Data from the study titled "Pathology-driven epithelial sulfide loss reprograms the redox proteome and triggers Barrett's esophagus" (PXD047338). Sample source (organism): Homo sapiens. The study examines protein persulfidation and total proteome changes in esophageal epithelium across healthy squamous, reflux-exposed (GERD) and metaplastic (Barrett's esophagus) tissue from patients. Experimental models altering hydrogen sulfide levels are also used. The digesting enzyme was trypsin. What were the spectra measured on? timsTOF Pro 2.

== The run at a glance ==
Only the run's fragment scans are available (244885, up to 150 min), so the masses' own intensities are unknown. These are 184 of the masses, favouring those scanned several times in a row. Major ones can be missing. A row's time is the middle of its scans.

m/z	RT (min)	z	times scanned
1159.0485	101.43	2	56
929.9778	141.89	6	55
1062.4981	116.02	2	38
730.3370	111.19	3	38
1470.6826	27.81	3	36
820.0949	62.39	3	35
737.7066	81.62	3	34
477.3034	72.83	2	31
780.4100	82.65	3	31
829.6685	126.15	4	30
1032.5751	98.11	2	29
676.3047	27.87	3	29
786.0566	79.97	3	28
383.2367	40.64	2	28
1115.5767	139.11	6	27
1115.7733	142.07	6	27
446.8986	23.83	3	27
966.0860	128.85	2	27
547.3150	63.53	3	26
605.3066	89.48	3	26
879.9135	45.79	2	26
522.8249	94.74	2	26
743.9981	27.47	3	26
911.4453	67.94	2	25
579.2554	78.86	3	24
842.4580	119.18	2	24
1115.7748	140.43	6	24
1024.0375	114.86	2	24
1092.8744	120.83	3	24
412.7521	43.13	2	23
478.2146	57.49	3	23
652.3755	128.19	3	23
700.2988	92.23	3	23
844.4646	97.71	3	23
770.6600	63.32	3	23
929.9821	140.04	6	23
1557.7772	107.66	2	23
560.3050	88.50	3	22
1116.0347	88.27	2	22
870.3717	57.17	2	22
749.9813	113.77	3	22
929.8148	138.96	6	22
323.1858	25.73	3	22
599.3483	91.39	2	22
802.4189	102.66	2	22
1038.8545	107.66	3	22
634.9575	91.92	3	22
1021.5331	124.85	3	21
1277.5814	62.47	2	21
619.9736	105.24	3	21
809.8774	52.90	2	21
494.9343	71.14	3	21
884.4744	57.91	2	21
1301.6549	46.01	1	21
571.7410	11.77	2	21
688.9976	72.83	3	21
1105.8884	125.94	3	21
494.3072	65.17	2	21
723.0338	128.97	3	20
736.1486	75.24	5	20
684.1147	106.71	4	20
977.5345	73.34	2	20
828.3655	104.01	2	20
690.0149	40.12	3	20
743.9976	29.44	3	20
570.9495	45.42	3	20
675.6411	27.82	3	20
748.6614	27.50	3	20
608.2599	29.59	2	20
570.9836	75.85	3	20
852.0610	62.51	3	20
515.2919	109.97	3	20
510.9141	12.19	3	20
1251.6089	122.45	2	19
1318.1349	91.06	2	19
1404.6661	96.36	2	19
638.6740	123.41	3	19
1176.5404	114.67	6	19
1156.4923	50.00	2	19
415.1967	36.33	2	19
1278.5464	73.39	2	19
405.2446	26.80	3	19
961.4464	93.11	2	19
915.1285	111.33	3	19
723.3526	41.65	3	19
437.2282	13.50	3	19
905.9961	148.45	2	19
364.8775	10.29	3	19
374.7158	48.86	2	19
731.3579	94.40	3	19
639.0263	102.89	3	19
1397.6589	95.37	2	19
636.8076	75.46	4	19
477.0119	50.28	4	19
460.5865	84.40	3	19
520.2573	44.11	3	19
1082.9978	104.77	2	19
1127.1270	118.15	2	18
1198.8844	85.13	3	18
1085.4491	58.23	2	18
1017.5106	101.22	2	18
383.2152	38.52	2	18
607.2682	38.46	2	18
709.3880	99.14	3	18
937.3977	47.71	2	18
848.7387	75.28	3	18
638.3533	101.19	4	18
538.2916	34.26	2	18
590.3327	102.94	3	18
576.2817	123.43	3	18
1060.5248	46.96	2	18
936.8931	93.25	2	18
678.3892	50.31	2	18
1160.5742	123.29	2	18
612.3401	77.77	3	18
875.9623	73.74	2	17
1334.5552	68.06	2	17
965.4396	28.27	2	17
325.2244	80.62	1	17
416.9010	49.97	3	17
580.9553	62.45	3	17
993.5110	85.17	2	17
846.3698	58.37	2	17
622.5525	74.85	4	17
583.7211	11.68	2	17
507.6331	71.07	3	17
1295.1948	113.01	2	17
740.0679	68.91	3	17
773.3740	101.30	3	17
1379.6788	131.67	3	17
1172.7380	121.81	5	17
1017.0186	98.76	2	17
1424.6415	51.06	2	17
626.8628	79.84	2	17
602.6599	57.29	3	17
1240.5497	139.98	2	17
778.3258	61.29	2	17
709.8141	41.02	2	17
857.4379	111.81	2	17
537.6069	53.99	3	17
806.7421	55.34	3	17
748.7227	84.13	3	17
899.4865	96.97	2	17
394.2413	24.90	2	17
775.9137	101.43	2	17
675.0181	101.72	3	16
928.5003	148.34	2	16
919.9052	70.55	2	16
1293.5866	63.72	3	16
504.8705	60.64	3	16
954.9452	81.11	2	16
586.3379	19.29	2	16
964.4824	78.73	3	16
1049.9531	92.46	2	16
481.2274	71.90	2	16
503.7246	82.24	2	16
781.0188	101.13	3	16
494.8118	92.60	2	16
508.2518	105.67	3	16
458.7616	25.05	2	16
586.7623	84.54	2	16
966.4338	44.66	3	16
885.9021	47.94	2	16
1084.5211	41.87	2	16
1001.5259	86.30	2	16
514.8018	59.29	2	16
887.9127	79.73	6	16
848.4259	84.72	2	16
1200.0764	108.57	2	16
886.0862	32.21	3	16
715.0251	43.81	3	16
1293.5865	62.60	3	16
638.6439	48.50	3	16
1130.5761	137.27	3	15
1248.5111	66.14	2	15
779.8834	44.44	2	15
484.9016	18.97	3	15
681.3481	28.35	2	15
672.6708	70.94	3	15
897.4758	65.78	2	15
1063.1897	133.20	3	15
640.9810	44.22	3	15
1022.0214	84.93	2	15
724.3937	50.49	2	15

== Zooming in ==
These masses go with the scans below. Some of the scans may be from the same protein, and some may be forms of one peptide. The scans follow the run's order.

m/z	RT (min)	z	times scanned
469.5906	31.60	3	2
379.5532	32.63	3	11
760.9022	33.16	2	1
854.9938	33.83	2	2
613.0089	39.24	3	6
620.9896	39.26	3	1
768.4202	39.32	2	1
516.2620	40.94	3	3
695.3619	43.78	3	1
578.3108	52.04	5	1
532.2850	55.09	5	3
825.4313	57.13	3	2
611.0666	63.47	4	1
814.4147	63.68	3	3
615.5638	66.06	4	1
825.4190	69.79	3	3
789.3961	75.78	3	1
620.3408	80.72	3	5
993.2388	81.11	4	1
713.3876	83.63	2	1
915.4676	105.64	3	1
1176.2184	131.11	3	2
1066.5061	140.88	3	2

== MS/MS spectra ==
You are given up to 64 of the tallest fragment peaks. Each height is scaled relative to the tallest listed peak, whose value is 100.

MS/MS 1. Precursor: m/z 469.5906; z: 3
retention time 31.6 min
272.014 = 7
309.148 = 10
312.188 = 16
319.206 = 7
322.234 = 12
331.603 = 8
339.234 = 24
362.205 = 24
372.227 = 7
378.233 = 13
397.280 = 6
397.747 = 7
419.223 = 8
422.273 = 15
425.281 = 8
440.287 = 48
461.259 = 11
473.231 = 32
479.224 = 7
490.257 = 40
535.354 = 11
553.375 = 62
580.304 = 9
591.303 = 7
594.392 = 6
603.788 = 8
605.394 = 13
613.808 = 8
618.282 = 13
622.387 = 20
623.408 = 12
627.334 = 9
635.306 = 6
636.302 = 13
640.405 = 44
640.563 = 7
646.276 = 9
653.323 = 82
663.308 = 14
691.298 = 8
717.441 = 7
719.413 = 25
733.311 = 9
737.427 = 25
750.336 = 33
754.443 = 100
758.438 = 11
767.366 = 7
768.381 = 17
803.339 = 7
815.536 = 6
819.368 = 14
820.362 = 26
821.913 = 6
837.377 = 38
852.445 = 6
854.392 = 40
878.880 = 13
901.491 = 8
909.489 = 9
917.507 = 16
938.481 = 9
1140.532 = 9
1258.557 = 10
ID: KPLTLSNYQTNK
Probability: 99%
Peak identities: 362.205: y(3), 490.257: y(4), 653.323: y(5), 767.366: y(6), 854.392: y(7), 591.303: y(10)^2+, 339.234: b(3), 440.287: b(4), 553.375: b(5), 640.405: b(6), 754.443: b(7), 917.507: b(8), 473.231: y(4)-NH3, 635.306: y(5)-H2O, 636.302: y(5)-NH3, 750.336: y(6)-NH3, 837.377: y(7)-NH3, 422.273: b(4)-H2O, 535.354: b(5)-H2O, 622.387: b(6)-H2O, 312.188: b(6)-NH3^2+, 737.427: b(7)-NH3

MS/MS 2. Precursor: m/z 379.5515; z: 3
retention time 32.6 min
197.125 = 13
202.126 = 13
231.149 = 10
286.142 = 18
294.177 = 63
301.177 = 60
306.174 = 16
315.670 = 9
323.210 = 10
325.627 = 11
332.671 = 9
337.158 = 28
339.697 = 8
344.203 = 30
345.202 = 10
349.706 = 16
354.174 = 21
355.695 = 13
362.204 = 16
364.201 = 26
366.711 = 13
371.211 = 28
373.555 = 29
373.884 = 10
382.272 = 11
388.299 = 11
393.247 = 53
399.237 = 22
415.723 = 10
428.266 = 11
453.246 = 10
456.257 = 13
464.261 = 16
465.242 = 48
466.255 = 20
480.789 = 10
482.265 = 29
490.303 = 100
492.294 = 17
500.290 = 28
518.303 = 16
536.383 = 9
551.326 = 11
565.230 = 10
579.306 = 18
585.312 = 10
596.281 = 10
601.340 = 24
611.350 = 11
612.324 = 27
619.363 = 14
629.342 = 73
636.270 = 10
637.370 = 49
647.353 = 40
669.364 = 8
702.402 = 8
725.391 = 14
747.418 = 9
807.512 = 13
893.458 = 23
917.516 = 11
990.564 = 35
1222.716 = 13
ID: ENKKFPVFK
Probability: 99%
Peak identities: 294.177: y(2), 393.247: y(3), 197.125: y(3)^2+, 490.303: y(4), 637.370: y(5), 500.290: b(4), 647.353: b(5), 990.564: y(8)-NH3, 354.174: b(3)-H2O, 482.265: b(4)-H2O, 629.342: b(5)-H2O, 315.670: b(5)-NH3^2+, 373.555: precursor-H2O^3+, 373.884: precursor-NH3^3+

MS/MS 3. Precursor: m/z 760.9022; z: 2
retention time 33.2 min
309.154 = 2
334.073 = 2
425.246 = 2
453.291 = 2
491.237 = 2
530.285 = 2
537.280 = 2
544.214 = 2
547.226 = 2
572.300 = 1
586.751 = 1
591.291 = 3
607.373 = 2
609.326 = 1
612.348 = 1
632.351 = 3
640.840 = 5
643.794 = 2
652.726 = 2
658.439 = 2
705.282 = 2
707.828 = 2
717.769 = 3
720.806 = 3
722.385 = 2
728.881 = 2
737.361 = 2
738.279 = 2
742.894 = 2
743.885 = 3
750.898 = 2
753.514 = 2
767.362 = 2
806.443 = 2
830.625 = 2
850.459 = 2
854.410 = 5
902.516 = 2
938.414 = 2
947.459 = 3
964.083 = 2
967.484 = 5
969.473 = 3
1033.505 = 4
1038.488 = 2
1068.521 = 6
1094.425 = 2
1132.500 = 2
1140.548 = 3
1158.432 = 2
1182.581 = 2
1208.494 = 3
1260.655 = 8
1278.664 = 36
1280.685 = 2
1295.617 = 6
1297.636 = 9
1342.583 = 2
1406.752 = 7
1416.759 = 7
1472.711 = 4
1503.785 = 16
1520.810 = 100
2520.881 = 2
ID: NKPLTLSNYQTNK
Probability: 99%
Peak identities: 767.362: y(6), 854.410: y(7), 967.484: y(8), 1068.521: y(9), 1278.664: y(11), 1406.752: y(12), 453.291: b(4), 1260.655: b(11), 1520.810: precursor

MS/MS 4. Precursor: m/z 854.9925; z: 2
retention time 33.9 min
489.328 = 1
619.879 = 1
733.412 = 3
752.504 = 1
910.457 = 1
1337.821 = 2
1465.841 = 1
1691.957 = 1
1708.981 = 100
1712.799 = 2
ID: LEEVKDKDGKPLLPK
Probability: 90%
Peak identities: 752.504: y(7), 619.879: y(11)^2+, 1337.821: y(12), 1465.841: b(13), 733.412: b(13)^2+, 1708.981: precursor

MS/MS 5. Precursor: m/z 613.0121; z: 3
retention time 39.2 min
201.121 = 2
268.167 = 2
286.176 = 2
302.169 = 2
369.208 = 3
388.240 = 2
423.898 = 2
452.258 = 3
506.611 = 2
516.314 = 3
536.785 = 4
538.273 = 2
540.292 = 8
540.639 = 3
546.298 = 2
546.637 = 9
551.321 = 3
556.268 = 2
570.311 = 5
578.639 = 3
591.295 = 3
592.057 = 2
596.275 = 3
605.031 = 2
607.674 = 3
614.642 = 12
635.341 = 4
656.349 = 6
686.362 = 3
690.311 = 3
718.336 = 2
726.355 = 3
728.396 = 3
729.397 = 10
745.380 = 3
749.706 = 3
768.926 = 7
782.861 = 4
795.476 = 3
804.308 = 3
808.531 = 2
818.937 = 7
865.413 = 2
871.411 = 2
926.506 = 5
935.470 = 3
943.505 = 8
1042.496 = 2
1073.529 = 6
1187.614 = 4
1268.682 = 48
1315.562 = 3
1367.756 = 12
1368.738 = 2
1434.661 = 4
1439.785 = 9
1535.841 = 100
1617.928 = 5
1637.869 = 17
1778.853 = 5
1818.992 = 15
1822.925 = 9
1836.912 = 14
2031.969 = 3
ID: SLTPAVPVESKPDKPSGK
Probability: 90%
Peak identities: 516.314: y(5), 728.396: y(7), 943.505: y(9), 536.785: y(10)^2+, 1268.682: y(12), 1367.756: y(13), 1535.841: y(15), 818.937: y(16)^2+, 201.121: b(2), 302.169: b(3), 926.506: y(9)-NH3, 452.258: b(5)-H2O, 551.321: b(6)-H2O, 546.298: b(11)-H2O^2+, 268.167: internal PAV

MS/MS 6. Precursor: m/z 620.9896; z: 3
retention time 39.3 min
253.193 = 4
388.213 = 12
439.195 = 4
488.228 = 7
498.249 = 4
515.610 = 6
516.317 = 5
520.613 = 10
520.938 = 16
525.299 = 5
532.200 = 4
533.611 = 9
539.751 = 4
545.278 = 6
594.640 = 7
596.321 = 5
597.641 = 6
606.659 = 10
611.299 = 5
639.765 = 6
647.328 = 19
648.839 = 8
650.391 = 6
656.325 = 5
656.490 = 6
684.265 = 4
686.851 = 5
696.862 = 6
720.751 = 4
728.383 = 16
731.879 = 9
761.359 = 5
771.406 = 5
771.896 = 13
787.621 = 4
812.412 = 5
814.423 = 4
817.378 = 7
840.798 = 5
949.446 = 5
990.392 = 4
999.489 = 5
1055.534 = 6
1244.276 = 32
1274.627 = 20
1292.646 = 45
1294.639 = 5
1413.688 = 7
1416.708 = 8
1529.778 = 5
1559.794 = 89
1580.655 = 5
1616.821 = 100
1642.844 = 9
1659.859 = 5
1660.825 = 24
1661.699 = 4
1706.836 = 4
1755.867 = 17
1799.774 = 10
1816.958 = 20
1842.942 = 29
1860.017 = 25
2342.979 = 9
ID: SLTPAVPVESKPDKPSGK with an aluminium ion in place of three protons (+23.958 Da) (unlocalised)
Probability: 25%
Peak identities: 388.213: y(4), 516.317: y(5), 1292.646: y(12), 731.879: y(14)^2+, 1559.794: y(15), 1660.825: y(16), 539.751: y(10)-H2O^2+, 1274.627: y(12)-H2O, 771.406: y(15)-H2O^2+, 771.896: y(15)-NH3^2+, 1642.844: y(16)-H2O, 728.383: b(14)-H2O^2+

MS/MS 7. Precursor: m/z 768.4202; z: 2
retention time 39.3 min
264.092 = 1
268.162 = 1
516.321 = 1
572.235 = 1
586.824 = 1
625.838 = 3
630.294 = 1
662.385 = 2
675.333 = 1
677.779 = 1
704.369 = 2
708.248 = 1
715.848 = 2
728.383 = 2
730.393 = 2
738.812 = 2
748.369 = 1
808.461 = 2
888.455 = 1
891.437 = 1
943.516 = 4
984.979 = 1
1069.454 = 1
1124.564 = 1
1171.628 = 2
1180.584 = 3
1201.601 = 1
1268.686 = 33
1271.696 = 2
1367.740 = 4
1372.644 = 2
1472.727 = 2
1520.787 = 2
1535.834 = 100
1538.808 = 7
Relative to scan 5, the neutral mass is about 301.19 Da lighter. The peaks in common include scan 5's y(5), y(7), y(9), y(12) and y(13).
ID: PAVPVESKPDKPSGK
Probability: 85%
Peak identities: 516.321: y(5), 728.383: y(7), 943.516: y(9), 1171.628: y(11), 1268.686: y(12), 1367.740: y(13), 268.162: b(3), 808.461: b(8), 625.838: y(12)-H2O^2+, 1535.834: precursor

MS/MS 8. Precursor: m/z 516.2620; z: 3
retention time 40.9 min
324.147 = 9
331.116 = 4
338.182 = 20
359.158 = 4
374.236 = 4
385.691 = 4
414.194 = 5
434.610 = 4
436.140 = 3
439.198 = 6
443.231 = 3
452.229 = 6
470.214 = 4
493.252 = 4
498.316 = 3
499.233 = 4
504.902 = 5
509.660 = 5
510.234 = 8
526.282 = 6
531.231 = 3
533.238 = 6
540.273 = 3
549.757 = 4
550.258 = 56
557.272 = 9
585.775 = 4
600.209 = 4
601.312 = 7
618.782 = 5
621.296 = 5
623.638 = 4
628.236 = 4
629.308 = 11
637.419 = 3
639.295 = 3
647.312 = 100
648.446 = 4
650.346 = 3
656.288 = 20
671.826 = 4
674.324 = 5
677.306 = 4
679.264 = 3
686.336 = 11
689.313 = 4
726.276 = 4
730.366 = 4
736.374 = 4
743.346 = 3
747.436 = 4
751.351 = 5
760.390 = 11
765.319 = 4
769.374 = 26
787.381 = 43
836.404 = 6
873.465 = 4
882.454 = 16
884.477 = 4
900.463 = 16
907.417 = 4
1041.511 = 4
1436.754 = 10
ID: LGEKEETIPPDYR
Probability: 90%
Peak identities: 338.182: y(2), 550.258: y(4), 647.312: y(5), 760.390: y(6), 686.336: b(6), 787.381: b(7), 900.463: b(8), 533.238: y(4)-NH3, 629.308: y(5)-H2O, 540.273: b(5)-NH3, 769.374: b(7)-H2O, 882.454: b(8)-H2O

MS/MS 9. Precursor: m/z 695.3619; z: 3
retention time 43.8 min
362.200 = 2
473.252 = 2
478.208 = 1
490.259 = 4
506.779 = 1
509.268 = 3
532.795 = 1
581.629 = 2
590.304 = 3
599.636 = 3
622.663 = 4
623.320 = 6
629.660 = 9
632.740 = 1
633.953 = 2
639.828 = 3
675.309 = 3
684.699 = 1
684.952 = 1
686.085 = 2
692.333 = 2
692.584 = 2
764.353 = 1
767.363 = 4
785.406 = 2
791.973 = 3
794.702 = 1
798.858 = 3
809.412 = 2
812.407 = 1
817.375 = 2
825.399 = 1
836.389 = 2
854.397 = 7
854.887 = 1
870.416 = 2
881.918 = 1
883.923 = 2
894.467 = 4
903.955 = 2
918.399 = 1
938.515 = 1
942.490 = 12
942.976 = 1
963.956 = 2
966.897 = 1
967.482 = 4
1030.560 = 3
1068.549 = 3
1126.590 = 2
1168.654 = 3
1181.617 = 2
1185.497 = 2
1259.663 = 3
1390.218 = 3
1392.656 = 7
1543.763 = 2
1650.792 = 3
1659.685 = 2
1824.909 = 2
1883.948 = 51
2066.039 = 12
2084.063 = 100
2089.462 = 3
Against scan 3, this peptide measures about 563.27 Da heavier. Recurring here: scan 3's y(6), y(7) and y(8).
ID: SLPHENKPLTLSNYQTNK
Probability: 99%
Peak identities: 362.200: y(3), 490.259: y(4), 767.363: y(6), 854.397: y(7), 967.482: y(8), 1068.549: y(9), 1181.617: y(10), 639.828: y(11)^2+, 1883.948: y(16), 942.490: y(16)^2+, 836.389: y(7)-H2O, 903.955: b(16)-NH3^2+, 2084.063: precursor

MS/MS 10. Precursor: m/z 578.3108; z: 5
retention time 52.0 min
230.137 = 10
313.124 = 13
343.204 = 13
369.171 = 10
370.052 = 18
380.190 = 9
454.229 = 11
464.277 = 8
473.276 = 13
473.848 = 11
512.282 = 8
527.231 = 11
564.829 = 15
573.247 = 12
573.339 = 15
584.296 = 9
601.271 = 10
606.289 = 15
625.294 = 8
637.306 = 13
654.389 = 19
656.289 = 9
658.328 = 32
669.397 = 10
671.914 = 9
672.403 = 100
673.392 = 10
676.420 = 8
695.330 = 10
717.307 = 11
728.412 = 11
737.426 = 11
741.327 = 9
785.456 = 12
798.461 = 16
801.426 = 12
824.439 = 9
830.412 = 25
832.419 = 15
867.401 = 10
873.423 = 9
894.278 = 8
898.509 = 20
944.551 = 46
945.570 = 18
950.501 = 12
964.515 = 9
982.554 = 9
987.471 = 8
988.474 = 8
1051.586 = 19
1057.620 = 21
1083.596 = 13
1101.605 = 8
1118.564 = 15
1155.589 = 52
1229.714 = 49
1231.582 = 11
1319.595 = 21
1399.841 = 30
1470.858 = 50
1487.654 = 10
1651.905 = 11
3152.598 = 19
ID: TKPQDM[Oxidation]ISAGGESVAGITAISGKPGDKKK
Probability: 90%
Peak identities: 672.403: y(6), 944.551: y(9), 1057.620: y(10), 1229.714: y(12), 671.914: y(13)^2+, 1399.841: y(14), 1470.858: y(15), 785.456: y(16)^2+, 830.412: b(7), 988.474: b(9), 1231.582: b(12), 654.389: y(6)-H2O

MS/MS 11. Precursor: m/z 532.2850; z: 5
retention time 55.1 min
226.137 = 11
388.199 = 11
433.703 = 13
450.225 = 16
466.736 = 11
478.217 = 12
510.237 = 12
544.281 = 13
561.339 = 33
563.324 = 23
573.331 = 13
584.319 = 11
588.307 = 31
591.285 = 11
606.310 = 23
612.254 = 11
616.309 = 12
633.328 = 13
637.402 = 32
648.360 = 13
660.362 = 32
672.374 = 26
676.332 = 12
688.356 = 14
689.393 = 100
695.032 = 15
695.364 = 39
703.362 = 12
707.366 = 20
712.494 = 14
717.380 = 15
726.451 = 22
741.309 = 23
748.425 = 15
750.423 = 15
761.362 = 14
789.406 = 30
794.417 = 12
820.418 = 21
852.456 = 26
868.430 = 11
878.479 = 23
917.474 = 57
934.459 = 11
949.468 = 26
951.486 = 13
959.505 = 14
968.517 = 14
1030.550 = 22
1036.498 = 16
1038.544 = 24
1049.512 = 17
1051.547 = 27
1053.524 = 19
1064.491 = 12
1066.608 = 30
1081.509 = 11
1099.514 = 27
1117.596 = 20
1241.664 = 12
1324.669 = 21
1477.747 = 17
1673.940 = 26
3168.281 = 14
ID: VFQSLPHENKPLTLSNYQTNKAK
Probability: 90%
Peak identities: 561.339: y(5), 689.393: y(6), 852.456: y(7), 1053.524: y(9), 695.032: y(18)^3+, 672.374: b(6), 949.468: y(8)-NH3, 1036.498: y(9)-NH3, 794.417: b(14)-NH3^2+

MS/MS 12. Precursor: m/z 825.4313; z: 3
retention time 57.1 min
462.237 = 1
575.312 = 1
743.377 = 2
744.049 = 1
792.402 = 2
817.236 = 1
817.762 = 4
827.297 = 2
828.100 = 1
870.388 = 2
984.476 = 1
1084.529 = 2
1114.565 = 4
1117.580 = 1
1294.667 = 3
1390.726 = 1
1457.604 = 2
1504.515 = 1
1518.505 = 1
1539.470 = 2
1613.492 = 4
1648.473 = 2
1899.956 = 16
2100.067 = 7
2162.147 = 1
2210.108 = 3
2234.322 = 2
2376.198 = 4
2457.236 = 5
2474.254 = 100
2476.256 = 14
ID: not identified

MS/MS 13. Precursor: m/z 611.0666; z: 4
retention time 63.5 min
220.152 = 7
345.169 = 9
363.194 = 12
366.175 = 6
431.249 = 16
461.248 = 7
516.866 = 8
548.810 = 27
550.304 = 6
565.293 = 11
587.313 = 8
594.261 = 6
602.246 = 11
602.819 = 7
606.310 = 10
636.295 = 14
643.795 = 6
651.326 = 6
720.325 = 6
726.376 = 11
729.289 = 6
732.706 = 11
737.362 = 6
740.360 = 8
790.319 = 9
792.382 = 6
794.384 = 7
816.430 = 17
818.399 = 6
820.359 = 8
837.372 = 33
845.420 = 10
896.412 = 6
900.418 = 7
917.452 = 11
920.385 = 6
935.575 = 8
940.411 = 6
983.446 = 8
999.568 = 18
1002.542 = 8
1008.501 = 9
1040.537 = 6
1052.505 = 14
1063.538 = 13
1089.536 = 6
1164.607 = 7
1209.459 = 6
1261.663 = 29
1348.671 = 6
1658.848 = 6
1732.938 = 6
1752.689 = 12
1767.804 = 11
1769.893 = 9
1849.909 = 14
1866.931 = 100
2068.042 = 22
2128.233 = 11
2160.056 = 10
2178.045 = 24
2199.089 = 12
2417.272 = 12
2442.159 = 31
ID: VFQSLPHENKPLTLSNYQTN[Ammonia-loss]K
Probability: 30%
Close rivals: VFQSLPHENKPLTLSNYQ[Ammonia-loss]TNK, 5%
Peak identities for the leading candidate: 636.295: y(5), 837.372: y(7), 1164.607: y(10), 1261.663: y(11), 1769.893: y(15), 1866.931: y(16), 1052.505: b(9), 820.359: y(7)-NH3, 1849.909: y(16)-NH3, 2178.045: y(19)-NH3, 1089.536: y(19)-NH3^2+, 1040.537: b(18)-NH3^2+

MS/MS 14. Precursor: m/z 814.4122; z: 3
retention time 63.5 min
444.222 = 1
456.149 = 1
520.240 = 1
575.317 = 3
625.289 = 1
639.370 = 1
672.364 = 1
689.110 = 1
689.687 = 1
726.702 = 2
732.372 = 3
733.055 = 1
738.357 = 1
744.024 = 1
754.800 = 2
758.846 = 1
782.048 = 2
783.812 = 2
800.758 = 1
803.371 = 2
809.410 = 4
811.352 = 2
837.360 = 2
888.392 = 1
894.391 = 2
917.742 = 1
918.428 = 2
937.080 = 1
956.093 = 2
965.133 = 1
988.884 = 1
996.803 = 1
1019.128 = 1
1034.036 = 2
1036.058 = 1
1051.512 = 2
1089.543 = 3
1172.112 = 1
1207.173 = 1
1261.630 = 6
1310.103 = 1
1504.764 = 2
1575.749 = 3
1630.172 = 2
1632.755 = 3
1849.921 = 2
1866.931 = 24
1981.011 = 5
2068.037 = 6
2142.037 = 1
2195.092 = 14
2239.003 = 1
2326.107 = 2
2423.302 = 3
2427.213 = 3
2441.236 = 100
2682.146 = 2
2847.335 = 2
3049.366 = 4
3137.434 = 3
ID: VFQSLPHENKPLTLSNYQTN[Ammonia-loss]K
Probability: 20%
Close rivals: VFQSLPHENKPLTLSN[Ammonia-loss]YQTNK, 20%
Peak identities for the leading candidate: 837.360: y(7), 1051.512: y(9), 1261.630: y(11), 1866.931: y(16), 1034.036: y(18)^2+, 689.687: y(18)^3+, 2195.092: y(19), 732.372: y(19)^3+, 575.317: b(5), 672.364: b(6), 809.410: b(7), 1849.921: y(16)-NH3, 1089.543: y(19)-NH3^2+, 444.222: b(4)-H2O, 2441.236: precursor

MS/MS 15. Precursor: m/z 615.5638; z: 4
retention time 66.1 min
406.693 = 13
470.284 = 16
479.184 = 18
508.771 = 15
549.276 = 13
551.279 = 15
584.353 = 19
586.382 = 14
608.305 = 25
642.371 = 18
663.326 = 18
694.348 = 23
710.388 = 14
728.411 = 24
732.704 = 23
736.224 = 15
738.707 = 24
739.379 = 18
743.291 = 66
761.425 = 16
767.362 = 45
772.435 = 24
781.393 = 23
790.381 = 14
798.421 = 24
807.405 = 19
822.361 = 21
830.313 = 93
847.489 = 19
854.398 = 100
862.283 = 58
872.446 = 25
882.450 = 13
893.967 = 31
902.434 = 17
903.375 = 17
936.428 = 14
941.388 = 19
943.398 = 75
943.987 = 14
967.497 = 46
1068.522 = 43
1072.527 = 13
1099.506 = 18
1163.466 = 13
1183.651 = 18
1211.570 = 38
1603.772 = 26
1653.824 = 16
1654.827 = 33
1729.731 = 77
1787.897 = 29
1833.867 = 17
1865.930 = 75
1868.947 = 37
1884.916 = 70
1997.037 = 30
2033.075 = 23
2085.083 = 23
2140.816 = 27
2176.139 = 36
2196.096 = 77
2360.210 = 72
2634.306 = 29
ID: VFQSLPHEN[Deamidated]KPLTLSNYQTNK
Probability: 40%
Close rivals: VFQ[Deamidated]SLPHENKPLTLSNYQTNK, 15%; VFQSLPHENKPLTLSNYQTNK at M+1, 15%
Peak identities for the leading candidate: 767.362: y(6), 854.398: y(7), 967.497: y(8), 1068.522: y(9), 1787.897: y(15), 1884.916: y(16), 2085.083: y(18), 2360.210: y(20), 2196.096: y(19)-NH3

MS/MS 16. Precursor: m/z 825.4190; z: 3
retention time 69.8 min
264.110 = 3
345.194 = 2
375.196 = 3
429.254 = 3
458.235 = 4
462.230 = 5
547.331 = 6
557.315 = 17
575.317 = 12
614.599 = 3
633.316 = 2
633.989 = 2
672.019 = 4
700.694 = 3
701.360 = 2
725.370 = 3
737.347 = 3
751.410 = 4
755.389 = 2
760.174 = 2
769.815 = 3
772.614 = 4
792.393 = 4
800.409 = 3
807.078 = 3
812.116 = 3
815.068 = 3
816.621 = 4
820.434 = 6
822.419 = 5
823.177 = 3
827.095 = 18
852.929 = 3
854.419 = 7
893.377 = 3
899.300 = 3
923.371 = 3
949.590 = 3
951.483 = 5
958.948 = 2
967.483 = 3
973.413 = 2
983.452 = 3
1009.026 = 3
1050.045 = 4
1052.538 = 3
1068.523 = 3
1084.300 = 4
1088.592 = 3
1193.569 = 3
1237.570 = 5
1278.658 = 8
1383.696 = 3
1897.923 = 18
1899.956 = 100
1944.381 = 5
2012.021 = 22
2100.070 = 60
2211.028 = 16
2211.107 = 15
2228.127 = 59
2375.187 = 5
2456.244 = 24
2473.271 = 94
ID: VFQSLP[Oxidation]HENKPLTLSNYQTNK
Probability: 20%
Close rivals: VFQSLPH[Oxidation]ENKPLTLSNYQTNK, 20%
Peak identities for the leading candidate: 967.483: y(8), 1278.658: y(11), 1899.956: y(16), 2100.070: y(18), 700.694: y(18)^3+, 2228.127: y(19), 2375.187: y(20), 375.196: b(3), 462.230: b(4), 575.317: b(5), 1068.523: b(9), 2211.107: y(19)-NH3, 557.315: b(5)-H2O

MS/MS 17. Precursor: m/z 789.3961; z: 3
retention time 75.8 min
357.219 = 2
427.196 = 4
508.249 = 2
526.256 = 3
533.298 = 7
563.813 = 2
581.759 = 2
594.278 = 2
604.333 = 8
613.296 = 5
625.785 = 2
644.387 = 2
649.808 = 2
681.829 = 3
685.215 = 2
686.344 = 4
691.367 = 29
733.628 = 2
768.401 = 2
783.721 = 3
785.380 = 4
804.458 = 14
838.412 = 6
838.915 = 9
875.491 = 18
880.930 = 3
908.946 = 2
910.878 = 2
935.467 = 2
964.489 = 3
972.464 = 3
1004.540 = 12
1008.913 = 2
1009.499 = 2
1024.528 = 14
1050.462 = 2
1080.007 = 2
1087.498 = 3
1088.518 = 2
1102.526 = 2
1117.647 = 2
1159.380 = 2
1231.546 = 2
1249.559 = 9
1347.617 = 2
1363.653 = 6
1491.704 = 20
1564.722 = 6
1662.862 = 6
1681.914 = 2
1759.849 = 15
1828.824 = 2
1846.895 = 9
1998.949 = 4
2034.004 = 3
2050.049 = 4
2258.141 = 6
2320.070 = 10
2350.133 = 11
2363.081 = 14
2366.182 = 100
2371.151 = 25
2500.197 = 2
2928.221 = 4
ID: KVEKDTM[Oxidation]SDQALEALSASLGTR
Probability: 99%
Peak identities: 533.298: y(5), 604.333: y(6), 691.367: y(7), 804.458: y(8), 875.491: y(9), 1004.540: y(10), 357.219: b(3), 935.467: b(8), 1050.462: b(9), 1249.559: b(11), 681.829: b(12)^2+, 1491.704: b(13), 838.412: b(15)^2+, 2034.004: b(19), 1231.546: b(11)-H2O, 908.946: b(17)-NH3^2+, 783.721: precursor-NH3^3+, 2366.182: precursor, 838.915: b(15)^2+ isotope

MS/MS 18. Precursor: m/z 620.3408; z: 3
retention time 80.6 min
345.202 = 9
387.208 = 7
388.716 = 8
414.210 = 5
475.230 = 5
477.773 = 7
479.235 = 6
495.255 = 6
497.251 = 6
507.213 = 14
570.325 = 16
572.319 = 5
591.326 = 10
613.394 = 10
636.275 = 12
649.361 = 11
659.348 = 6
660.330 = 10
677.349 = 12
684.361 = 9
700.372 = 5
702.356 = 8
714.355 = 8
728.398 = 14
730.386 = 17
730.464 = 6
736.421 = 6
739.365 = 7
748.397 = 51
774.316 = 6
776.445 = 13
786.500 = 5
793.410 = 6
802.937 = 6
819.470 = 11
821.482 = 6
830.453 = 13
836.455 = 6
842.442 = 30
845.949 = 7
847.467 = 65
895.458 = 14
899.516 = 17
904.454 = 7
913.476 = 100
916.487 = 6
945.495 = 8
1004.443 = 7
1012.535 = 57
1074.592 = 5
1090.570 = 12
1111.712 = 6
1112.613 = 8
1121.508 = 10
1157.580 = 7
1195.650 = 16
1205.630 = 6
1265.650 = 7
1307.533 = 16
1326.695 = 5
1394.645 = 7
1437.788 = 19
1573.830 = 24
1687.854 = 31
ID: AVSFKSQVVAGTNYFIK
Probability: 99%
Peak identities: 570.325: y(4), 684.361: y(5), 842.442: y(7), 913.476: y(8), 1012.535: y(9), 1326.695: y(12), 748.397: b(7), 847.467: b(8), 1074.592: b(11), 895.458: y(8)-H2O, 1437.788: y(13)-NH3, 836.455: y(15)-NH3^2+, 387.208: b(4)-H2O, 730.386: b(7)-H2O, 830.453: b(8)-NH3, 819.470: a(8)

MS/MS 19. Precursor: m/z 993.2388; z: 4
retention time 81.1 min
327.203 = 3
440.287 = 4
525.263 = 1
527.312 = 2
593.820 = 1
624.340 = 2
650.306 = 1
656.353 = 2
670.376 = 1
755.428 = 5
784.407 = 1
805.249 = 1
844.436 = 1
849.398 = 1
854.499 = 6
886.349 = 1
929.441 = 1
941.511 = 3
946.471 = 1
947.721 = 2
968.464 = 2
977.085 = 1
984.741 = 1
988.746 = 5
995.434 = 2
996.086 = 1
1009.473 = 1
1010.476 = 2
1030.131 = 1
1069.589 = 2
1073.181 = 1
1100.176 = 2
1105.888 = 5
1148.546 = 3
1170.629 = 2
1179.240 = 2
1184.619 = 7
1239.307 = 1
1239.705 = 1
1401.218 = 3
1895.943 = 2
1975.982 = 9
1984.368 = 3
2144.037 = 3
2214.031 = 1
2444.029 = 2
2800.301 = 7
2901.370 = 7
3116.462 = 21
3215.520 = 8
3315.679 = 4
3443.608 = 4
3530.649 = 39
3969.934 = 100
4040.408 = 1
ID: LAAAISEVVSQTPASTTQAGAPPRDTSQSDKDLDDALDK
Probability: 90%
Peak identities: 2144.037: y(20), 2800.301: y(27), 2901.370: y(28), 1010.476: y(29)^3+, 3116.462: y(30), 3215.520: y(31), 3443.608: y(33), 1148.546: y(33)^3+, 3530.649: y(34), 327.203: b(4), 440.287: b(5), 527.312: b(6), 656.353: b(7), 755.428: b(8), 854.499: b(9), 1069.589: b(11), 1170.629: b(12), 988.746: precursor-H2O^4+, 3969.934: precursor

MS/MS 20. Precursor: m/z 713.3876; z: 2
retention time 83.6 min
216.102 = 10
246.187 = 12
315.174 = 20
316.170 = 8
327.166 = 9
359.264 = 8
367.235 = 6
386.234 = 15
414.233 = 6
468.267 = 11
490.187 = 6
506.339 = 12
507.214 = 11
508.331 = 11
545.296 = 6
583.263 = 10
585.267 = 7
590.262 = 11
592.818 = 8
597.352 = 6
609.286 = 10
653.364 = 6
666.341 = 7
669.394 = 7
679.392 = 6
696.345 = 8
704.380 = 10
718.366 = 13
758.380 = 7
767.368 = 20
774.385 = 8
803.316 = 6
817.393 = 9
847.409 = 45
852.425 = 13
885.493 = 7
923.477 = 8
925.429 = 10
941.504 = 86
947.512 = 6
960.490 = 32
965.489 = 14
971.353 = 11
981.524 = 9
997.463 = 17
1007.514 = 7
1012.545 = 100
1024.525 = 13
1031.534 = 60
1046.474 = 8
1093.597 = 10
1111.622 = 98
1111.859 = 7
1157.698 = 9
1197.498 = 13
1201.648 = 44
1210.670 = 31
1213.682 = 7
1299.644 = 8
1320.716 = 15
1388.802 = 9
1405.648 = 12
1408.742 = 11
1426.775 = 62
ID: SQVVAGTNYFIKV
Probability: 99%
Peak identities: 359.264: y(3), 506.339: y(4), 669.394: y(5), 941.504: y(8), 1012.545: y(9), 1111.622: y(10), 1210.670: y(11), 414.233: b(4), 1093.597: y(10)-H2O, 1320.716: y(12)-H2O, 704.380: precursor-H2O^2+

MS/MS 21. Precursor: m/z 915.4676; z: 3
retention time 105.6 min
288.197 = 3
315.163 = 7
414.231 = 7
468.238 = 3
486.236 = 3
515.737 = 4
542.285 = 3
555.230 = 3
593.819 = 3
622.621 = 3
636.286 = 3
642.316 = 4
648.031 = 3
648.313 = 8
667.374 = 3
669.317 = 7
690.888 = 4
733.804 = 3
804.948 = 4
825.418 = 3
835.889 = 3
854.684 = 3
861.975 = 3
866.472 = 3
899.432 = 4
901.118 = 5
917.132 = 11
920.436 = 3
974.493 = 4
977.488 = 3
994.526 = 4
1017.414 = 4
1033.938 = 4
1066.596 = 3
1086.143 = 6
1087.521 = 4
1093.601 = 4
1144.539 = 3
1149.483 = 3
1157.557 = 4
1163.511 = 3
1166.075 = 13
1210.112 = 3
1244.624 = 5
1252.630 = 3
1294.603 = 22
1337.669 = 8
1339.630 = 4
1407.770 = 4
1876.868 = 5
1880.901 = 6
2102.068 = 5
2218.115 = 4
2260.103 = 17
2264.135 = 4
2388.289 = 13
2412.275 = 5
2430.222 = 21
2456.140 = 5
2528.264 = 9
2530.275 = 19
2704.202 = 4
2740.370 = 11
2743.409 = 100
ID: not identified

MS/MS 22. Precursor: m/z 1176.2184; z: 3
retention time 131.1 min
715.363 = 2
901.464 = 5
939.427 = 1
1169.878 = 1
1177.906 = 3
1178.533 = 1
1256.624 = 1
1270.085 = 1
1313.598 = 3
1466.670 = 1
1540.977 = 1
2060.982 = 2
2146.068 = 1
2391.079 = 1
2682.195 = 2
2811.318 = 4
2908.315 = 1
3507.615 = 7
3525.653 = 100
ID: ESKEQLPPM[Oxidation]SEDFLLDALSEDFSGPQNASSLK at M+1
Probability: 30%
Peak identities: 901.464: y(9), 1466.670: y(14), 2811.318: y(26), 715.363: b(6), 2391.079: b(21), 2682.195: b(24), 1169.878: precursor-H2O^3+, 3525.653: precursor

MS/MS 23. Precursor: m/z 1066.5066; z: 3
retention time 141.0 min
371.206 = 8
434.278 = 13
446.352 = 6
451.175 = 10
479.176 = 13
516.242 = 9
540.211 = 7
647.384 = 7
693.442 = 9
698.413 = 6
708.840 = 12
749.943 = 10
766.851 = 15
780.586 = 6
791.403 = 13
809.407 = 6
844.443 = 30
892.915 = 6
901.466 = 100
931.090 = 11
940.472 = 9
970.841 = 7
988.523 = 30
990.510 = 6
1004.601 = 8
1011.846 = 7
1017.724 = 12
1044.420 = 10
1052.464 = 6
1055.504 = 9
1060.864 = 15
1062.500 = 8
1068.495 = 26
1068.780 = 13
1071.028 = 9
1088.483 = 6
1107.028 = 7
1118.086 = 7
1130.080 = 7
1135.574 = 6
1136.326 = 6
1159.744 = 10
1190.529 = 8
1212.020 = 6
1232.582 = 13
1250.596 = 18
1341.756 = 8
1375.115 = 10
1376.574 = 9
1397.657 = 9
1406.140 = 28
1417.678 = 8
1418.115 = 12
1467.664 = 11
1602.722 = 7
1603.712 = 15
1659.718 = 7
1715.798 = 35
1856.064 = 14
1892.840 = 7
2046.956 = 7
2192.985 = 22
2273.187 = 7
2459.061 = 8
ID: no reliable match

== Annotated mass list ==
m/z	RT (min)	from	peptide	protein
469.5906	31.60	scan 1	KPLTLSNYQTNK	CSTB
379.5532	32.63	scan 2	ENKKFPVFK	CSTB
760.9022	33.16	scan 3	NKPLTLSNYQTNK	CSTB
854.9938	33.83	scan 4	LEEVKDKDGKPLLPK	CAST
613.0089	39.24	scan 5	SLTPAVPVESKPDKPSGK	CAST
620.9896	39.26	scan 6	SLTPAVPVESKPDKPSGK with an aluminium ion in place of three protons (+23.958 Da) (unlocalised) (only a guess)	CAST, if the peptide is right
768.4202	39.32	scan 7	PAVPVESKPDKPSGK	CAST
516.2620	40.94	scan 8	LGEKEETIPPDYR	CAST
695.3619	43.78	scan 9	SLPHENKPLTLSNYQTNK	CSTB
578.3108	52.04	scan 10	TKPQDM[Oxidation]ISAGGESVAGITAISGKPGDKKK	CAST
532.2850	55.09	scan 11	VFQSLPHENKPLTLSNYQTNKAK	CSTB
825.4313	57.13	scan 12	unknown	-
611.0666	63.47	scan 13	VFQSLPHENKPLTLSNYQTN[Ammonia-loss]K (only a guess)	CSTB, if the peptide is right
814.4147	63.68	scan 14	VFQSLPHENKPLTLSNYQTN[Ammonia-loss]K (only a guess)	CSTB, if the peptide is right
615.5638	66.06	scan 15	VFQSLPHEN[Deamidated]KPLTLSNYQTNK (only a guess)	CSTB, if the peptide is right
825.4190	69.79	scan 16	VFQSLP[Oxidation]HENKPLTLSNYQTNK (only a guess)	CSTB, if the peptide is right
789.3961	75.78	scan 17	KVEKDTM[Oxidation]SDQALEALSASLGTR	CAST
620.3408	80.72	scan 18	AVSFKSQVVAGTNYFIK	CSTB
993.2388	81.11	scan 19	LAAAISEVVSQTPASTTQAGAPPRDTSQSDKDLDDALDK	CAST
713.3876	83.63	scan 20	SQVVAGTNYFIKV	CSTB
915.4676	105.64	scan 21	unknown	-
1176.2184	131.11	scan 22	ESKEQLPPM[Oxidation]SEDFLLDALSEDFSGPQNASSLK at M+1 (only a guess)	CAST, if the peptide is right
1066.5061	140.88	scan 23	unknown	-

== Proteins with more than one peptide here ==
- Scans 1, 2, 3, 9, 11, 18 and 20: 7 peptides of Cystatin-B (CSTB, P04080). These scans cover residues 31-57 and 69-91 of its 98 residues. Scans 13, 14, 15 and 16 may belong here too.
- Scans 4, 5, 7, 8, 10, 17 and 19: 7 peptides of Calpastatin (CAST, P20810). These scans cover residues 101-129, 133-150, 280-301, 470-497 and 535-573 of its 708 residues. Scans 6 and 22 may belong here too.